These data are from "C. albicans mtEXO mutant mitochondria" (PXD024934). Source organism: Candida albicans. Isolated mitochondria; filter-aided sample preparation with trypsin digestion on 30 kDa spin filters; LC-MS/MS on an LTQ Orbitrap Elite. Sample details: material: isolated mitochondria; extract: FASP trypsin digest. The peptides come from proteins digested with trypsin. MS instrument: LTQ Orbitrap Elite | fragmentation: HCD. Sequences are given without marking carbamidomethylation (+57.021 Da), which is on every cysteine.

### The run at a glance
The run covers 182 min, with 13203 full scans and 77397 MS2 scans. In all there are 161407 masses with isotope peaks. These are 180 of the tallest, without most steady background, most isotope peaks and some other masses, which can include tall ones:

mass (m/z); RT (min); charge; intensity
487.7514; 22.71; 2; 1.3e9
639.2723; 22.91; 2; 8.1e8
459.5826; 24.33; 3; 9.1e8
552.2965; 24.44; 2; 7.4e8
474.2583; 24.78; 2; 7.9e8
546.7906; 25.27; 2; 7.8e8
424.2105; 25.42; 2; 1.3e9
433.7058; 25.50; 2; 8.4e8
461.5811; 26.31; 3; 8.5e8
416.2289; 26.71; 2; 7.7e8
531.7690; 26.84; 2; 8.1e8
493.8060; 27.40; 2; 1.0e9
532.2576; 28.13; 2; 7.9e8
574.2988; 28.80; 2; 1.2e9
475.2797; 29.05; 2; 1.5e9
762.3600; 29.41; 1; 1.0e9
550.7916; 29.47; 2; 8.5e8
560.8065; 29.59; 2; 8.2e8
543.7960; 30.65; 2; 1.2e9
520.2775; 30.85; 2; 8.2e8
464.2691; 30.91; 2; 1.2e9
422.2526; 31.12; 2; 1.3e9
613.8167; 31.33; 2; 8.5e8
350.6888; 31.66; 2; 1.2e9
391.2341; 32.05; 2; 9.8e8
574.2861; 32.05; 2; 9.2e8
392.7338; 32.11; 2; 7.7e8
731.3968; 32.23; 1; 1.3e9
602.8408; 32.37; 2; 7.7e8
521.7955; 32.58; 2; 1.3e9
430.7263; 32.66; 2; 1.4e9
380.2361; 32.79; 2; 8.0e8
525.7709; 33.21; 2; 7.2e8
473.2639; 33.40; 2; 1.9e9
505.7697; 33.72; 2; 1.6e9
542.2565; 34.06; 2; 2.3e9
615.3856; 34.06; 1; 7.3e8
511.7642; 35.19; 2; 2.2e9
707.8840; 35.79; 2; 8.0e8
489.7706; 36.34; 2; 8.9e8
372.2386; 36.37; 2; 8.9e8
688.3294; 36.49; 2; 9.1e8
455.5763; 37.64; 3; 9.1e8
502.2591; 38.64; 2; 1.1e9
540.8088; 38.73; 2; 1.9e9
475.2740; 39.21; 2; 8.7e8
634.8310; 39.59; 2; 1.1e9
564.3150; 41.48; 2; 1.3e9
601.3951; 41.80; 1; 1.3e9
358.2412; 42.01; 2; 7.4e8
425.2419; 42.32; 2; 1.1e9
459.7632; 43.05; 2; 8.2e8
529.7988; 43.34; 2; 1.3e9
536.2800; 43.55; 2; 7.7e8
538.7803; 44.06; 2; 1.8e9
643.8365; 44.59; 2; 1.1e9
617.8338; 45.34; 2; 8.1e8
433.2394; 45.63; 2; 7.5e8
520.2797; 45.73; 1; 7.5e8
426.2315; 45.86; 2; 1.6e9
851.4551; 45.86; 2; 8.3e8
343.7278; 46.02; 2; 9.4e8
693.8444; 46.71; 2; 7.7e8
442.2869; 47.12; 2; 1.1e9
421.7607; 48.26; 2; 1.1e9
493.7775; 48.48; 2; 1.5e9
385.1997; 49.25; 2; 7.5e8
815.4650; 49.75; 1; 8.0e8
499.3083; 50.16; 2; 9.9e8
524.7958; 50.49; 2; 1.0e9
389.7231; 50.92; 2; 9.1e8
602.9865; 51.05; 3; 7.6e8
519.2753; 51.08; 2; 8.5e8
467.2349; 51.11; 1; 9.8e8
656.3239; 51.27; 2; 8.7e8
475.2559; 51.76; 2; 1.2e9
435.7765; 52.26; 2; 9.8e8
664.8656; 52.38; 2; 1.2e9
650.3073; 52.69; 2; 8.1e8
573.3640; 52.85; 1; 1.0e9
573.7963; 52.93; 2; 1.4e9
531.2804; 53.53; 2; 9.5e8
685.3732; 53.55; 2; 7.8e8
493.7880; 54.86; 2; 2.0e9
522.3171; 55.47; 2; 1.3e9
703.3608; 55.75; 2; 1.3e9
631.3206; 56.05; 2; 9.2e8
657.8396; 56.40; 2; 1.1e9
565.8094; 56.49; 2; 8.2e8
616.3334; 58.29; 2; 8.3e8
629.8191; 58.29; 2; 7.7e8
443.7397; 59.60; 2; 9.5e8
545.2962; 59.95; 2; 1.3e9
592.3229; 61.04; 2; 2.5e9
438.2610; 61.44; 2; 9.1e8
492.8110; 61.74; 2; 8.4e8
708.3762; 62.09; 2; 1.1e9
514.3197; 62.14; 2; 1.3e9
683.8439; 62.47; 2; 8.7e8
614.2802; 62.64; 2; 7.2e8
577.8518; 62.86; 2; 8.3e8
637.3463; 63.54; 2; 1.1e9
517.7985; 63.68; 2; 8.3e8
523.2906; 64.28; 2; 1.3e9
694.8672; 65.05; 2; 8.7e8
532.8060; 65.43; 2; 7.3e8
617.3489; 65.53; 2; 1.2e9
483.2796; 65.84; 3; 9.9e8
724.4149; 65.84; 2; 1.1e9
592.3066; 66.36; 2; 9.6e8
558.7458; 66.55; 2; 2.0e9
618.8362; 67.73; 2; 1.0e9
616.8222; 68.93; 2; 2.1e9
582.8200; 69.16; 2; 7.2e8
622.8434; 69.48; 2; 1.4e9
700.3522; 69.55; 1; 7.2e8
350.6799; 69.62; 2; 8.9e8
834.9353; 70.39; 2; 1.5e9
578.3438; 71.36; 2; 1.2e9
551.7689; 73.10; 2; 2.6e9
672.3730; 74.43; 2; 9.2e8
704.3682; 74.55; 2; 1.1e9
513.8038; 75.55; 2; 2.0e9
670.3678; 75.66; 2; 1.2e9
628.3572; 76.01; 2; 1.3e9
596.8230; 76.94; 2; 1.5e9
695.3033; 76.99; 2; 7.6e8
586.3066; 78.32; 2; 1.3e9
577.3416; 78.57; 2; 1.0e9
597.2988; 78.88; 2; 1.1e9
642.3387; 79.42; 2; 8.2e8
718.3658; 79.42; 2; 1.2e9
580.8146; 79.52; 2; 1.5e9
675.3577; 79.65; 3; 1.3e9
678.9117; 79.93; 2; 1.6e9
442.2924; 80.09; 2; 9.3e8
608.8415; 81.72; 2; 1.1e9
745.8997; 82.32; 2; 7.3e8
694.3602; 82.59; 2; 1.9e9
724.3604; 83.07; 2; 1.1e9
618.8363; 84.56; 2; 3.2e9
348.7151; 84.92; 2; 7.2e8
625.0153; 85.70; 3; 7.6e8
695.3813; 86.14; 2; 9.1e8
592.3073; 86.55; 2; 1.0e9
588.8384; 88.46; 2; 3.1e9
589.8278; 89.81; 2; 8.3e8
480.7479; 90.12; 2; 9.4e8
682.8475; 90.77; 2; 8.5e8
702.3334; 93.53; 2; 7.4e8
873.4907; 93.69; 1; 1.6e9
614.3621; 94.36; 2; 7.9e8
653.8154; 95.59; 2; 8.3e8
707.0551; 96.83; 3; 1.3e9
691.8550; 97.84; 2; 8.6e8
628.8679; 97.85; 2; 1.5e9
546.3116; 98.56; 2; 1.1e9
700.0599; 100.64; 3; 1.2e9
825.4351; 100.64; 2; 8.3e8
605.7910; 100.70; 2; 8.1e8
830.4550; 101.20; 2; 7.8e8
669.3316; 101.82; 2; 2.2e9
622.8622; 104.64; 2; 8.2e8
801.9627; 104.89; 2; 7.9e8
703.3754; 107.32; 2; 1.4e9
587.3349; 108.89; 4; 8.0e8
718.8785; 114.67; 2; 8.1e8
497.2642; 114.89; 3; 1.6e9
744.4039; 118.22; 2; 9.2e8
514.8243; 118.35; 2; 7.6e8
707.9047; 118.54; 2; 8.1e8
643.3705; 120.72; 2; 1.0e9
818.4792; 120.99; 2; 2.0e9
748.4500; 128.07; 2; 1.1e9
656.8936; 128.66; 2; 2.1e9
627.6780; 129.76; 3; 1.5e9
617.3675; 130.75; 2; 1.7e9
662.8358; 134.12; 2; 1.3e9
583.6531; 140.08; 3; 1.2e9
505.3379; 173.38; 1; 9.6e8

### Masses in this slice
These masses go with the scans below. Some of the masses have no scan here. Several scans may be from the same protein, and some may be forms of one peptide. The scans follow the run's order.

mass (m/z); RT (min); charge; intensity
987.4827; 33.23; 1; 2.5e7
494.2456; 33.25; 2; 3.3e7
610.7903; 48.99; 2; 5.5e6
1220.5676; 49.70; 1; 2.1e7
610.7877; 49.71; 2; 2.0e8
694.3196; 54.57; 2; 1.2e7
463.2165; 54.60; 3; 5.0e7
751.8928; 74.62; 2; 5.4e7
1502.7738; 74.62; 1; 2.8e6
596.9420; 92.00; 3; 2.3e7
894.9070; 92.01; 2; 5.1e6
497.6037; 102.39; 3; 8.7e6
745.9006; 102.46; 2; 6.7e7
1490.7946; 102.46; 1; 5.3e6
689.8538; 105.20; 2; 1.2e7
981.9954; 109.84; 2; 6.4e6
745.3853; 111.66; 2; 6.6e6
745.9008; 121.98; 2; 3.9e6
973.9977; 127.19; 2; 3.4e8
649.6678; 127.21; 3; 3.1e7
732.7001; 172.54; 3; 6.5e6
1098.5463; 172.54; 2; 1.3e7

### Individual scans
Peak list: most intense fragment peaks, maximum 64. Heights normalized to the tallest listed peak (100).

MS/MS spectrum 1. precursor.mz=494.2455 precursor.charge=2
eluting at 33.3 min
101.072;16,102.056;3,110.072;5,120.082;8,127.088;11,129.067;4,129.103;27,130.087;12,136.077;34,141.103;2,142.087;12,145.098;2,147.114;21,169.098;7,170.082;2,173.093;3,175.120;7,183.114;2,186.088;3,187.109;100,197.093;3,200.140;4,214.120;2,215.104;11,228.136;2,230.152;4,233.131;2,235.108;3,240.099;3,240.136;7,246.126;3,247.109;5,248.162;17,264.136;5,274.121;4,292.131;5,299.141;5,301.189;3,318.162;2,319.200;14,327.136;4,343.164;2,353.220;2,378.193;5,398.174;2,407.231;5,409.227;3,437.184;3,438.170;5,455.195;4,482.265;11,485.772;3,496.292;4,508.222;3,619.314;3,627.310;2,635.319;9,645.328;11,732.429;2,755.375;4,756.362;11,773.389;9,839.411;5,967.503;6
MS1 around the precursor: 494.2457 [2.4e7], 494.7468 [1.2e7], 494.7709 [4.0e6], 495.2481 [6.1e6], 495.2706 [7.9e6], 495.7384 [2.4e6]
Assignment: DVQYYATK [99%]
Source protein: DUF1748-domain-containing protein (CAALFM_C302270WA, A0A1D8PJE5)
Explained peaks: 101.07: Imm-Q | 129.10: y1-18 | 130.09: y1-17 | 136.08: Imm-Y | 145.10: internal AT-28 | 147.11: y1 | 173.09: internal AT | 187.11: a2 | 197.09: b2-18 | 200.14: internal VQ-28 | 215.10: b2 | 228.14: internal VQ | 230.15: y2-18 | 235.11: internal YA | 248.16: y2 | 264.14: internal QY-28 | 292.13: internal QY | 299.14: internal YY-28 | 301.19: y3-18 | 319.20: y3 | 327.14: internal YY | 343.16: b3 | 378.19: y6-18^2 | 398.17: internal YYA | 455.20: internal QYY | 482.27: y4 | 645.33: y5 | 755.38: y6-18 | 756.36: y6-17 | 773.39: y6

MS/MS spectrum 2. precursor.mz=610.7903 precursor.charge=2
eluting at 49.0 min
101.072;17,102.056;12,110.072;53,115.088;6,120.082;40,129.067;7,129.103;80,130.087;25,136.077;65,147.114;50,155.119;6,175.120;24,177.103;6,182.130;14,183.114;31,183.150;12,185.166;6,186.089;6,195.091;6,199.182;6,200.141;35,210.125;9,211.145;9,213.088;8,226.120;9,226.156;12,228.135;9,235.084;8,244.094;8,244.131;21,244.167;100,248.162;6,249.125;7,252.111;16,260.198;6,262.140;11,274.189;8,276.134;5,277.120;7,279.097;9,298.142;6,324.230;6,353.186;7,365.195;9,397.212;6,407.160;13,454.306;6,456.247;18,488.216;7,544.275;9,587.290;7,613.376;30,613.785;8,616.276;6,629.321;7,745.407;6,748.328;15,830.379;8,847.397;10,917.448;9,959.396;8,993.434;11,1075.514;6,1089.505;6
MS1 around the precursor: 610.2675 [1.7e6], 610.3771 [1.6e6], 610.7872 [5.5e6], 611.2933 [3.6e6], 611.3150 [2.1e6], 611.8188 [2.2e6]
Assignment: QVYDQMPDPK [99%]
Source protein: Fesur1p (FESUR1, Q5ADP7)
Explained peaks: 101.07: a1 | 129.10: y1-18 | 130.09: y1-17 | 136.08: Imm-Y | 147.11: y1 | 200.14: a2 | 210.13: b2-18 | 226.16: y2-18 | 228.14: b2 | 244.17: y2 | 407.16: internal YDQ | 456.25: y4 | 488.22: b4-18 | 587.29: y5 | 616.28: b5-18 | 830.38: y7 | 959.40: b8-18 | 993.43: y8

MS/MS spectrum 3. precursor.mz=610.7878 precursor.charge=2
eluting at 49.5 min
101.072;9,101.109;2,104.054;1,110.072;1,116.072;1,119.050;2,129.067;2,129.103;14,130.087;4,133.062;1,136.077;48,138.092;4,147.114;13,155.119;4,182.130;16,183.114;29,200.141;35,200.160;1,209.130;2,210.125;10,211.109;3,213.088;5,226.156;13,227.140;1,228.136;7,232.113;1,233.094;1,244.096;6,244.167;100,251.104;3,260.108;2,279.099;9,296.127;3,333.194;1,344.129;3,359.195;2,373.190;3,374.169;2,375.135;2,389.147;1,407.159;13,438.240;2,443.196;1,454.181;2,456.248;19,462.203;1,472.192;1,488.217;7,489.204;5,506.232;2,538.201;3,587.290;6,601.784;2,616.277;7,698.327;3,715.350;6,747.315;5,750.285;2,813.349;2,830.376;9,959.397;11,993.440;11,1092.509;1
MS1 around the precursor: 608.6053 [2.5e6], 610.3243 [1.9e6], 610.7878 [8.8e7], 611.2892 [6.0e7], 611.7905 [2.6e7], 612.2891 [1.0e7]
The same precursor as scan 2. The peaks in common include that scan's b2, y1, y2, y4, y5, y7 and y8.
Assignment: QVYDQMPDPK [99%]
Source protein: Fesur1p (FESUR1, Q5ADP7)
Explained peaks: 101.07: a1 | 101.11: Imm-K | 104.05: Imm-M | 129.10: y1-18 | 130.09: y1-17 | 136.08: Imm-Y | 147.11: y1 | 200.14: a2 | 210.13: b2-18 | 211.11: b2-17 | 213.09: internal PD | 226.16: y2-18 | 227.14: y2-17 | 228.14: b2 | 232.11: internal QM-28 | 244.10: internal DQ | 244.17: y2 | 251.10: internal YD-28 | 260.11: internal QM | 279.10: internal YD | 344.13: internal MPD | 359.20: y3 | 373.19: b3-18 | 374.17: b3-17 | 375.14: internal DQM | 407.16: internal YDQ | 438.24: y4-18 | 456.25: y4 | 472.19: internal DQMP | 488.22: b4-18 | 489.20: b4-17 | 506.23: b4 | 538.20: internal YDQM | 587.29: y5 | 601.78: p-18^2 | 616.28: b5-18 | 698.33: y6-17 | 715.35: y6 | 747.32: b6-18 | 813.35: y7-17 | 830.38: y7 | 959.40: b8-18 | 993.44: y8 | 1092.51: y9

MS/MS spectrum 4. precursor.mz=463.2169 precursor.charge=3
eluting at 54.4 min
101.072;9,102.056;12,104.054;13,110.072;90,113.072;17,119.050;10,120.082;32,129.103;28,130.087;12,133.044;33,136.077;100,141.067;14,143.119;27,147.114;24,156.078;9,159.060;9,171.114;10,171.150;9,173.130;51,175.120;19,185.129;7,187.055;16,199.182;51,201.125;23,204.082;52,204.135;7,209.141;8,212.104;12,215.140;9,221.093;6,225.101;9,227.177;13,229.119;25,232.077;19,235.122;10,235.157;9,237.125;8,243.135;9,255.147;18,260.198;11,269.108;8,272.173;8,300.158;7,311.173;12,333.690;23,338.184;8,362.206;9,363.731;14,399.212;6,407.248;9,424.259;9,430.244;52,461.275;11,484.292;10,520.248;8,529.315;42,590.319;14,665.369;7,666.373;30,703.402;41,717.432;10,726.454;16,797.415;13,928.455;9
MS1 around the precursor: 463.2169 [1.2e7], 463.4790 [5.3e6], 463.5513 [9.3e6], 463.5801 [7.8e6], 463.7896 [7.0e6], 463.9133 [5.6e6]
Assignment: CAVEMMHVSAPR [99%]
Source protein: Fesur1p (FESUR1, Q5ADP7)
Explained peaks: 102.06: Imm-E | 104.05: Imm-M | 110.07: Imm-H | 133.04: a1 | 175.12: y1 | 204.08: a2 | 232.08: b2 | 255.15: y2-17 | 272.17: y2 | 300.16: internal AVE | 333.69: y6^2 | 399.21: y7^2 | 430.24: y4 | 520.25: y9-18^2 | 529.32: y5 | 666.37: y6 | 797.42: y7 | 928.46: y8

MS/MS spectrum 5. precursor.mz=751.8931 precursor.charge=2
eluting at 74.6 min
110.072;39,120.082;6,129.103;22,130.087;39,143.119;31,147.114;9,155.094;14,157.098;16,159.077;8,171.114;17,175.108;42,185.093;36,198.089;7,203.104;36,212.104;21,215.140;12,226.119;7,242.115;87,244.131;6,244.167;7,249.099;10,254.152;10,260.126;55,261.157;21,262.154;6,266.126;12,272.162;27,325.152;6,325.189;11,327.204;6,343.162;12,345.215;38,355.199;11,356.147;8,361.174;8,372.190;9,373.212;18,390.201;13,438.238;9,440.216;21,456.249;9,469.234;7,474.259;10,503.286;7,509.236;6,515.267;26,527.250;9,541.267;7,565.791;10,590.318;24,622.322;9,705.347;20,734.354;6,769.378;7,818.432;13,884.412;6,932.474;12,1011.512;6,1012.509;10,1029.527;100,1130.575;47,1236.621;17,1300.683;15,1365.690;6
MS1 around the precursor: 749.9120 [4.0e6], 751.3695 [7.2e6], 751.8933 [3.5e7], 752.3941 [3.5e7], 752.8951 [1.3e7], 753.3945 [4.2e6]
Assignment: TTGITPNLDSIENK [99%]
Source protein: DUF1748-domain-containing protein (CAALFM_C302270WA, A0A1D8PJE5)
Explained peaks: 129.10: y1-18 | 130.09: y1-17 | 143.12: internal GI-28 | 147.11: y1 | 159.08: internal TG | 171.11: internal GI | 175.11: a2 | 185.09: b2-18 | 203.10: b2 | 212.10: internal PN | 215.14: internal IT | 242.12: b3-18 | 244.13: y2-17 | 254.15: internal TGI-18 | 260.13: b3 | 261.16: y2 | 272.16: internal TGI | 325.19: internal PNL | 343.16: internal NLD | 345.22: a4 | 355.20: b4-18 | 372.19: y3-18 | 373.21: b4 | 390.20: y3 | 440.22: internal PNLD | 456.25: b5-18 | 474.26: b5 | 503.29: y4 | 515.27: y9^2 | 527.25: internal PNLDS | 565.79: y10^2 | 590.32: y5 | 705.35: y6 | 818.43: y7 | 932.47: y8 | 1011.51: y9-18 | 1012.51: y9-17 | 1029.53: y9 | 1130.58: y10 | 1300.68: y12

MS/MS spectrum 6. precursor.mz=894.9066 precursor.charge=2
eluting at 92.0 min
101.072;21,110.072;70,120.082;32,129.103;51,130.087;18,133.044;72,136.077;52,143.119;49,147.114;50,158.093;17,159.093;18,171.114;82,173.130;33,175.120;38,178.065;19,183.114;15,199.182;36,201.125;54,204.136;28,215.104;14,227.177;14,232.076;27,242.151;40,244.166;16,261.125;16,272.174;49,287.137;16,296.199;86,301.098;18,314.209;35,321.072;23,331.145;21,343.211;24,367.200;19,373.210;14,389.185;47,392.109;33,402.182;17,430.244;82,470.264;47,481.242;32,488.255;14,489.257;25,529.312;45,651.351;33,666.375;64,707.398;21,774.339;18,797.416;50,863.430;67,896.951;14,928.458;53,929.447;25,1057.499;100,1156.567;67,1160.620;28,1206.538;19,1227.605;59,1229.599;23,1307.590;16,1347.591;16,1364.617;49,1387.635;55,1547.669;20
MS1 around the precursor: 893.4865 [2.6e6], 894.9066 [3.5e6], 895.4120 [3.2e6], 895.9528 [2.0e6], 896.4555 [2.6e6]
Relative to scan 4, this peptide measures about 401.17 Da heavier. Shared peaks include that scan's y1, y2, y4, y5, y6, y7 and y8.
Assignment: GLACCAVEMMHVSAPR [99%]
Source protein: Fesur1p (FESUR1, Q5ADP7)
Explained peaks: 110.07: Imm-H | 133.04: Imm-C(cam) | 143.12: a2 | 158.09: y1-17 | 171.11: b2 | 175.12: y1 | 232.08: internal AC | 242.15: b3 | 272.17: y2 | 321.07: internal CC | 331.15: internal CAV | 343.21: y3 | 392.11: internal ACC | 402.18: b4 | 430.24: y4 | 529.31: y5 | 666.38: y6 | 774.34: y13^2 | 797.42: y7 | 928.46: y8 | 1057.50: y9 | 1156.57: y10 | 1227.61: y11 | 1387.64: y12 | 1547.67: y13

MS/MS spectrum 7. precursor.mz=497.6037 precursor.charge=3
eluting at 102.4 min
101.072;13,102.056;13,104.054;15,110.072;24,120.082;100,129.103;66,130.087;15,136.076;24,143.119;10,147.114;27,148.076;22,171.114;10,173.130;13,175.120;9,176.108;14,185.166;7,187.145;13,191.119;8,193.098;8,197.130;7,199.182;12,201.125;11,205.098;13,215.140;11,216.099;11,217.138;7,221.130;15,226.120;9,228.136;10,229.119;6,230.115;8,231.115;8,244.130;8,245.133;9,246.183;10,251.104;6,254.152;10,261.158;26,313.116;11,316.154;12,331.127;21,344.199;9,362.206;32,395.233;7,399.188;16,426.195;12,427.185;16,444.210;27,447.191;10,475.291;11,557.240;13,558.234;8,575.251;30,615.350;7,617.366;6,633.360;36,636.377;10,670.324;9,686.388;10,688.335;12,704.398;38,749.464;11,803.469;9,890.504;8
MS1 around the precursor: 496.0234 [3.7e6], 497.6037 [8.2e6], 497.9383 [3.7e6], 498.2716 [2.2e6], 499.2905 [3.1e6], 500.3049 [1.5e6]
Assignment: QSDIMIVAGTLTNK [99%]
Source protein: Fesur1p (FESUR1, Q5ADP7)
Explained peaks: 101.07: a1 | 104.05: Imm-M | 129.10: y1-18 | 130.09: y1-17 | 143.12: internal VA-28 | 147.11: y1 | 171.11: internal VA | 187.15: internal TL-28 | 197.13: internal TL-18 | 201.13: internal DI-28 | 215.14: internal TL | 216.10: b2 | 217.14: internal IM-28 | 228.14: internal VAG | 229.12: internal DI | 230.12: internal AGT | 244.13: y2-17 | 245.13: internal IM | 261.16: y2 | 313.12: b3-18 | 316.15: internal SDI | 331.13: b3 | 344.20: y3-18 | 362.21: y3 | 427.19: b4-17 | 444.21: b4 | 447.19: internal SDIM | 475.29: y4 | 557.24: b5-18 | 575.25: b5 | 615.35: y6-18 | 633.36: y6 | 670.32: b6-18 | 686.39: y7-18 | 688.34: b6 | 704.40: y7 | 803.47: y8

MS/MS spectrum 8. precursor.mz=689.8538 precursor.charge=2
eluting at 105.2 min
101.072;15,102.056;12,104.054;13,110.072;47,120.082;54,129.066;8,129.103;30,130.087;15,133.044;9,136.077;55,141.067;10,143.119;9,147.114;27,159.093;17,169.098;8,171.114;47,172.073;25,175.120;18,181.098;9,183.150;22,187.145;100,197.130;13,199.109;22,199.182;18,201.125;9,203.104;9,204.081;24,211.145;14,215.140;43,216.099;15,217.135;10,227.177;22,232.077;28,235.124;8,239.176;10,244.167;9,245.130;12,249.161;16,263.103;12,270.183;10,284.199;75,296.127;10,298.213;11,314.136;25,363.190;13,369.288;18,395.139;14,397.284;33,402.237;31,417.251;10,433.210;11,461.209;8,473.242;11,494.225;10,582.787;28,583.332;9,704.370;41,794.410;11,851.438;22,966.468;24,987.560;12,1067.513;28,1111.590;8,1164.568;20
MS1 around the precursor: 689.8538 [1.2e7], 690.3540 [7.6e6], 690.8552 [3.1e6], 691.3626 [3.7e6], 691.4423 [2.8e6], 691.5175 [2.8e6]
Assignment: TLPTDFPLMSEK [99%]
Source protein: Fesur1p (FESUR1, Q5ADP7)
Explained peaks: 102.06: Imm-E | 104.05: Imm-M | 120.08: Imm-F | 129.10: y1-18 | 130.09: y1-17 | 147.11: y1 | 187.15: a2 | 197.13: b2-18 | 215.14: b2 | 284.20: a3 | 296.13: internal PTD-18 | 314.14: internal PTD | 363.19: y3 | 461.21: internal PTDF | 473.24: internal DFPL | 582.79: y10^2 | 704.37: y6 | 851.44: y7 | 966.47: y8 | 1067.51: y9 | 1164.57: y10

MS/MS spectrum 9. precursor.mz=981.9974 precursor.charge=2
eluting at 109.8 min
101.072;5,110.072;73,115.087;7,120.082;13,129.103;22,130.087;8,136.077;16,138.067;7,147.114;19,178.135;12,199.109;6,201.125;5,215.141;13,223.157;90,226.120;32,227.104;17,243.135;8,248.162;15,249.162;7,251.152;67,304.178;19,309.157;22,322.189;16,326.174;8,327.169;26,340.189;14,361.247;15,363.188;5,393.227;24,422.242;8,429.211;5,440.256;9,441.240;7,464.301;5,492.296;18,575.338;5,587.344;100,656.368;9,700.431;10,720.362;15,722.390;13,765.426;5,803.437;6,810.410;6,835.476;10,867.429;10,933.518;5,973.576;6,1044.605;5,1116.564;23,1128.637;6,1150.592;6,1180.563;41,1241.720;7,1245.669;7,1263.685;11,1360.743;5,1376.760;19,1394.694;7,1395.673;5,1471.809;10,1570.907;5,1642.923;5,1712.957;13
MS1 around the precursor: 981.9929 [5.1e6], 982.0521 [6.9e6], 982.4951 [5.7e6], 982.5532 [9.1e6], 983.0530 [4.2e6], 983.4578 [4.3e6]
Assignment: ELTPQTLPTDFPLM[Oxidation]SEK [99%]
Source protein: Fesur1p (FESUR1, Q5ADP7)
Explained peaks: 101.07: Imm-Q | 120.08: Imm-F | 129.10: y1-18 | 130.09: y1-17 | 147.11: y1 | 215.14: a2 | 243.14: b2 | 326.17: b3-18 | 363.19: y3 | 441.24: b4 | 656.37: y6-64 | 720.36: y6 | 765.43: b7-18 | 803.44: y7-64 | 810.41: y14^2 | 867.43: y7 | 1116.56: y10-64 | 1180.56: y10 | 1394.69: y12

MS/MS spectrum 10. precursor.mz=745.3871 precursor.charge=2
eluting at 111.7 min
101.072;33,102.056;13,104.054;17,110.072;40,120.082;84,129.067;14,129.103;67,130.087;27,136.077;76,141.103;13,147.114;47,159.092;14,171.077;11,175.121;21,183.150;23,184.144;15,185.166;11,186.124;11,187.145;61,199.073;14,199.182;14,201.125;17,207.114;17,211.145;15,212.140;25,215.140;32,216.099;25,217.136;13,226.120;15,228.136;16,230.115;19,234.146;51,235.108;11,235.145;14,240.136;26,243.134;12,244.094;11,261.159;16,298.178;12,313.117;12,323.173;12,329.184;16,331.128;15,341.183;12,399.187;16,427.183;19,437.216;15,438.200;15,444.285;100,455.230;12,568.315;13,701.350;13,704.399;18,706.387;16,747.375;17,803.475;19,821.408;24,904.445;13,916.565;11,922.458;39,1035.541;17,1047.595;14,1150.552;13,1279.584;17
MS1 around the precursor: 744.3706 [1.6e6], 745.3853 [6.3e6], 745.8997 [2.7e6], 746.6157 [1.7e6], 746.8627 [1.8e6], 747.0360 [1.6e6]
Relative to scan 7, this peptide measures about 1.03 Da lighter. Shared peaks include that scan's y1, y2, y7 and y8.
Assignment: [Gln->pyro-Glu]-QSDIM[Oxidation]IVAGTLTNK [90%]
Source protein: Fesur1p (FESUR1, Q5ADP7)
Explained peaks: 101.07: Imm-Q | 104.05: Imm-M | 129.10: y1-18 | 130.09: y1-17 | 147.11: y1 | 171.08: a2 | 199.07: b2 | 261.16: y2 | 427.18: b4 | 704.40: y7 | 803.48: y8 | 916.57: y9

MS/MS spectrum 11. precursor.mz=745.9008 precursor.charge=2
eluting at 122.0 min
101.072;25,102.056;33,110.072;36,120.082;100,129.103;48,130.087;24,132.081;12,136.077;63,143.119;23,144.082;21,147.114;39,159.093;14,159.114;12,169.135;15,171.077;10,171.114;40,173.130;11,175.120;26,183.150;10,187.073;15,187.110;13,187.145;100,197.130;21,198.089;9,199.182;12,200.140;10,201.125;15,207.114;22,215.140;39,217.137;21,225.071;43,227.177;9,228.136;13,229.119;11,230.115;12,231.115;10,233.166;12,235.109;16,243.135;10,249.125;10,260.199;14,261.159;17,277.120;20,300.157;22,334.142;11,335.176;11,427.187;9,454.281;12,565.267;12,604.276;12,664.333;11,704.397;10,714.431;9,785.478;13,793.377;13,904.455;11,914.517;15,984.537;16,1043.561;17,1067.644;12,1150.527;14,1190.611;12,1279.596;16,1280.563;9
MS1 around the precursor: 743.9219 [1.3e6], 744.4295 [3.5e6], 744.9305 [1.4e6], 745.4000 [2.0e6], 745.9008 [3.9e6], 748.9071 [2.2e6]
Assignment: IGEFEEAFLGHLK with an M+1 precursor [90%]
Source protein: ATP synthase subunit alpha (ATP1, A0A1D8PDC4)
Explained peaks: 102.06: Imm-E | 110.07: Imm-H | 120.08: Imm-F | 129.10: y1-18 | 130.09: y1-17 | 143.12: a2 | 147.11: y1 | 171.11: b2 | 260.20: y2 | 300.16: b3 | 334.14: internal GEF | 454.28: y4 | 714.43: y6 | 785.48: y7 | 914.52: y8 | 1043.56: y9

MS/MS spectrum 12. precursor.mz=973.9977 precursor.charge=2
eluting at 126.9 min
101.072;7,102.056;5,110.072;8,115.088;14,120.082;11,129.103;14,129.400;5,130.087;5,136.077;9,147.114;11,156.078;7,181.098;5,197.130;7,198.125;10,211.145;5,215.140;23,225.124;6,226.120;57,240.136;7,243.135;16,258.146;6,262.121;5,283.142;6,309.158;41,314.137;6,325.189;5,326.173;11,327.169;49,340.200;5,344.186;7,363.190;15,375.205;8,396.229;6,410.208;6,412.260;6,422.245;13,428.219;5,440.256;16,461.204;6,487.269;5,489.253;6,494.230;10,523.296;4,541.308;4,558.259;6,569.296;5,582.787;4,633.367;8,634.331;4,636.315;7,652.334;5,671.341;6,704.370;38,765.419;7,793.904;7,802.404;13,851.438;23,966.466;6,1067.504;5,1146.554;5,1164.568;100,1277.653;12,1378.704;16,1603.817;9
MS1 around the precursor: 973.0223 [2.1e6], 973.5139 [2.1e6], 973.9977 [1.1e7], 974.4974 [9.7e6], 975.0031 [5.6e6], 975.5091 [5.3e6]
Against scan 9, the neutral mass is about 16.00 Da lighter. The peaks in common include scan 9's b2, y1 and y3. Moved by the same mass, divided by the ion's charge: scan 9's y6 to 704.37, y7 to 851.44, y10 to 1164.57, y12 to 1378.70, y14^2 to 802.40.
Assignment: ELTPQTLPTDFPLMSEK [99%]
Source protein: Fesur1p (FESUR1, Q5ADP7)
Explained peaks: 101.07: Imm-Q | 102.06: a1 | 120.08: Imm-F | 129.10: y1-18 | 130.09: y1-17 | 147.11: y1 | 198.13: internal PQ-28 | 211.15: internal LP | 215.14: a2 | 225.12: b2-18 | 226.12: internal PQ | 243.14: b2 | 258.15: y2-18 | 309.16: internal TPQ-18 | 314.14: internal PTD | 326.17: b3-18 | 327.17: internal TPQ | 344.19: b3 | 363.19: y3 | 428.22: internal TPQT | 440.26: internal LTPQ | 461.20: internal PTDF | 489.25: internal FPLM | 494.23: y4 | 558.26: internal PTDFP | 569.30: b5 | 582.79: y10^2 | 652.33: b6-18 | 671.34: internal PTDFPL | 704.37: y6 | 765.42: b7-18 | 793.90: y14-17^2 | 802.40: y14^2 | 851.44: y7 | 966.47: y8 | 1146.55: y10-18 | 1164.57: y10 | 1277.65: y11 | 1378.70: y12 | 1603.82: y14

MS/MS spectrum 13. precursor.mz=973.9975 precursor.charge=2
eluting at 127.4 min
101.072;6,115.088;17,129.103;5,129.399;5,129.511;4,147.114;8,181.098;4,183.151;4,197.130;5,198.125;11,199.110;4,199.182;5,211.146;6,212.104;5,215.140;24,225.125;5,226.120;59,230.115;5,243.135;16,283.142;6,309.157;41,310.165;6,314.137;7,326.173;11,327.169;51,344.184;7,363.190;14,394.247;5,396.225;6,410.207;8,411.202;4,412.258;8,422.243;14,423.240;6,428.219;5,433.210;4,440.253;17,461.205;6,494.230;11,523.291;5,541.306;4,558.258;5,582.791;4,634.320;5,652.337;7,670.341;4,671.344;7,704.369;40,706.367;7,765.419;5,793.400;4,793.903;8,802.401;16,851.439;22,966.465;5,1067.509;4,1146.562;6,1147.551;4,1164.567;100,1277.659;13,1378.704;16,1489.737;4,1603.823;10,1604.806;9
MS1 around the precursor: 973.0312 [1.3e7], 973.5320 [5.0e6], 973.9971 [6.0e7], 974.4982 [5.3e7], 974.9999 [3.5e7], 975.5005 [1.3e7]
The same precursor as scan 12. Recurring here: scan 12's y7, y8, y10, y10^2, y11, y12, y14 and y14^2.
Assignment: ELTPQTLPTDFPLMSEK [99%]
Source protein: Fesur1p (FESUR1, Q5ADP7)
Explained peaks: 101.07: Imm-Q | 129.10: y1-18 | 147.11: y1 | 181.10: internal TP-18 | 183.15: internal LP-28 | 198.13: internal PQ-28 | 199.11: internal TP | 211.15: internal LP | 212.10: internal QT-18 | 215.14: a2 | 225.13: b2-18 | 226.12: internal PQ | 230.12: internal QT | 243.14: b2 | 309.16: internal TPQ-18 | 314.14: internal PTD | 326.17: b3-18 | 327.17: internal TPQ | 344.18: b3 | 363.19: y3 | 428.22: internal TPQT | 440.25: internal LTPQ | 461.21: internal PTDF | 494.23: y4 | 558.26: internal PTDFP | 582.79: y10^2 | 652.34: b6-18 | 670.34: b6 | 671.34: internal PTDFPL | 704.37: y6 | 765.42: b7-18 | 793.40: y14-18^2 | 793.90: y14-17^2 | 802.40: y14^2 | 851.44: y7 | 966.47: y8 | 1067.51: y9 | 1146.56: y10-18 | 1147.55: y10-17 | 1164.57: y10 | 1277.66: y11 | 1378.70: y12 | 1489.74: y13-17 | 1603.82: y14

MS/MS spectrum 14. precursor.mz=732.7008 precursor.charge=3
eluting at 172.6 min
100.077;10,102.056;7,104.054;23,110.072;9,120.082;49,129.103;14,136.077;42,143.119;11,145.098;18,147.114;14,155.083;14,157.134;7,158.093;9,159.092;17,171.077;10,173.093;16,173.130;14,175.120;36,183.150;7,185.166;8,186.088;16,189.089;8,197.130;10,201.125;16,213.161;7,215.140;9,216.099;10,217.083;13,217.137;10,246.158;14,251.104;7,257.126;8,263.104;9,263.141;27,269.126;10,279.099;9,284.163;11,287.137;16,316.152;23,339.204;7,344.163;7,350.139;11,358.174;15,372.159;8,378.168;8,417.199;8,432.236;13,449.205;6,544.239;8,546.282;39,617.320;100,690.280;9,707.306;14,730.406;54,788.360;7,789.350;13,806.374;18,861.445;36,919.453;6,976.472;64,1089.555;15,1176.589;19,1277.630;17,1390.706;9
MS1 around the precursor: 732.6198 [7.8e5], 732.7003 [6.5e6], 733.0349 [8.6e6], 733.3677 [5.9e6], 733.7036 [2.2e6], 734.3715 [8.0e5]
Assignment: ATNAADYVLTSLDMIANWAR [99%]
Source protein: Fesur1p (FESUR1, Q5ADP7)
Explained peaks: 104.05: Imm-M | 136.08: Imm-Y | 145.10: a2 | 155.08: b2-18 | 158.09: y1-17 | 159.09: Imm-W | 171.08: internal TS-18 | 173.09: b2 | 173.13: internal SL-28 | 175.12: y1 | 185.17: internal VL-28 | 186.09: internal NA | 189.09: internal TS | 197.13: internal LT-18 | 201.13: internal SL | 213.16: internal VL | 215.14: internal LT | 216.10: internal TN | 246.16: y2 | 251.10: internal DY-28 | 257.13: internal NAA | 263.14: internal YV | 269.13: b3-18 | 279.10: internal DY | 287.14: b3 | 316.15: internal SLD | 350.14: internal ADY | 358.17: b4 | 378.17: internal DYV | 417.20: internal TSLD | 432.24: y3 | 449.21: internal ADYV | 544.24: b6 | 546.28: y4 | 617.32: y5 | 690.28: b7-17 | 707.31: b7 | 730.41: y6 | 788.36: b8-18 | 789.35: b8-17 | 806.37: b8 | 861.45: y7 | 919.45: b9 | 976.47: y8 | 1089.56: y9 | 1176.59: y10 | 1277.63: y11

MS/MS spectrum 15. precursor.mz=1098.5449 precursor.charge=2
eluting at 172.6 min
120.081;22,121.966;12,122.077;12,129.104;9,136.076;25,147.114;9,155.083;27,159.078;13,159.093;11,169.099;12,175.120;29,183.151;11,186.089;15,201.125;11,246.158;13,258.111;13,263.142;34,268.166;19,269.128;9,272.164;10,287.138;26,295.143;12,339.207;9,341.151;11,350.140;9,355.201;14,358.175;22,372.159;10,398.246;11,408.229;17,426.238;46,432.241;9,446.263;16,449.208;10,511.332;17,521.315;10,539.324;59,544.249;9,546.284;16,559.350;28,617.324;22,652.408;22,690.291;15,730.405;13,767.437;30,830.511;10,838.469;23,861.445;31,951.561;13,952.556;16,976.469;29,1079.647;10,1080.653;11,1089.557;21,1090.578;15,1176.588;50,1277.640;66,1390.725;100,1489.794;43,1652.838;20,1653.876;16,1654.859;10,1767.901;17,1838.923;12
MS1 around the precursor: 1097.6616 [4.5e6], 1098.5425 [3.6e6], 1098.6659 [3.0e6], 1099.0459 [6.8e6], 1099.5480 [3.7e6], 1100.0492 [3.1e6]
The same neutral mass as scan 14, in a different charge state and at about the same time. The peaks in common include that scan's y4, y5, y6, y7, y8, y9, y10 and y11.
Assignment: ATNAADYVLTSLDMIANWAR [99%]
Source protein: Fesur1p (FESUR1, Q5ADP7)
Explained peaks: 136.08: Imm-Y | 155.08: b2-18 | 159.09: Imm-W | 175.12: y1 | 186.09: internal NA | 201.13: internal SL | 246.16: y2 | 258.11: internal AAD | 263.14: internal YV | 269.13: b3-18 | 287.14: b3 | 341.15: b4-17 | 350.14: internal ADY | 358.18: b4 | 432.24: y3 | 449.21: internal ADYV | 546.28: y4 | 617.32: y5 | 730.41: y6 | 861.45: y7 | 976.47: y8 | 1089.56: y9 | 1176.59: y10 | 1277.64: y11 | 1390.73: y12 | 1489.79: y13 | 1767.90: y15 | 1838.92: y16

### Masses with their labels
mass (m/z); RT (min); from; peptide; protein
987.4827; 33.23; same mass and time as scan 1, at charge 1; DVQYYATK; DUF1748-domain-containing protein (A0A1D8PJE5)
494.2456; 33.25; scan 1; DVQYYATK; DUF1748-domain-containing protein (A0A1D8PJE5)
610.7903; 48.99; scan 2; QVYDQMPDPK; FESUR1
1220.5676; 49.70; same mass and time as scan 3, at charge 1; QVYDQMPDPK; FESUR1
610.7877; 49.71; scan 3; QVYDQMPDPK; FESUR1
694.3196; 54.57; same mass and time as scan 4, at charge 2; CAVEMMHVSAPR; FESUR1
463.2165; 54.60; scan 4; CAVEMMHVSAPR; FESUR1
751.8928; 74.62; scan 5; TTGITPNLDSIENK; DUF1748-domain-containing protein (A0A1D8PJE5)
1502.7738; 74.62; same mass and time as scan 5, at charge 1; TTGITPNLDSIENK; DUF1748-domain-containing protein (A0A1D8PJE5)
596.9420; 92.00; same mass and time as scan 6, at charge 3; GLACCAVEMMHVSAPR; FESUR1
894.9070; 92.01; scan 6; GLACCAVEMMHVSAPR; FESUR1
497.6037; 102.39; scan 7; QSDIMIVAGTLTNK; FESUR1
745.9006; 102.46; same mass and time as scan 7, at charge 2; QSDIMIVAGTLTNK; FESUR1
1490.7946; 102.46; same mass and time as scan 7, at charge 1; QSDIMIVAGTLTNK; FESUR1
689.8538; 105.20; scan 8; TLPTDFPLMSEK; FESUR1
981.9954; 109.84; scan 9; ELTPQTLPTDFPLM[Oxidation]SEK; FESUR1
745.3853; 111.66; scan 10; [Gln->pyro-Glu]-QSDIM[Oxidation]IVAGTLTNK; FESUR1
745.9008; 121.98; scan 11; IGEFEEAFLGHLK with an M+1 precursor; ATP1
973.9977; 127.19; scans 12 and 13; ELTPQTLPTDFPLMSEK; FESUR1
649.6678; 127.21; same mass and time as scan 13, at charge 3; ELTPQTLPTDFPLMSEK; FESUR1
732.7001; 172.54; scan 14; ATNAADYVLTSLDMIANWAR; FESUR1
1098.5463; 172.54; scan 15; ATNAADYVLTSLDMIANWAR; FESUR1

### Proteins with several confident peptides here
- Scans 1 and 5: 2 peptides of DUF1748-domain-containing protein (CAALFM_C302270WA, A0A1D8PJE5). These scans cover residues 28-49 of its 74 residues.
- Scans 2, 3, 4, 6, 7, 8, 9, 10, 12, 13, 14 and 15: 7 peptides of Fesur1p (FESUR1, Q5ADP7). These scans cover residues 48-64, 66-85, 95-110, 126-139 and 146-155 of its 223 residues.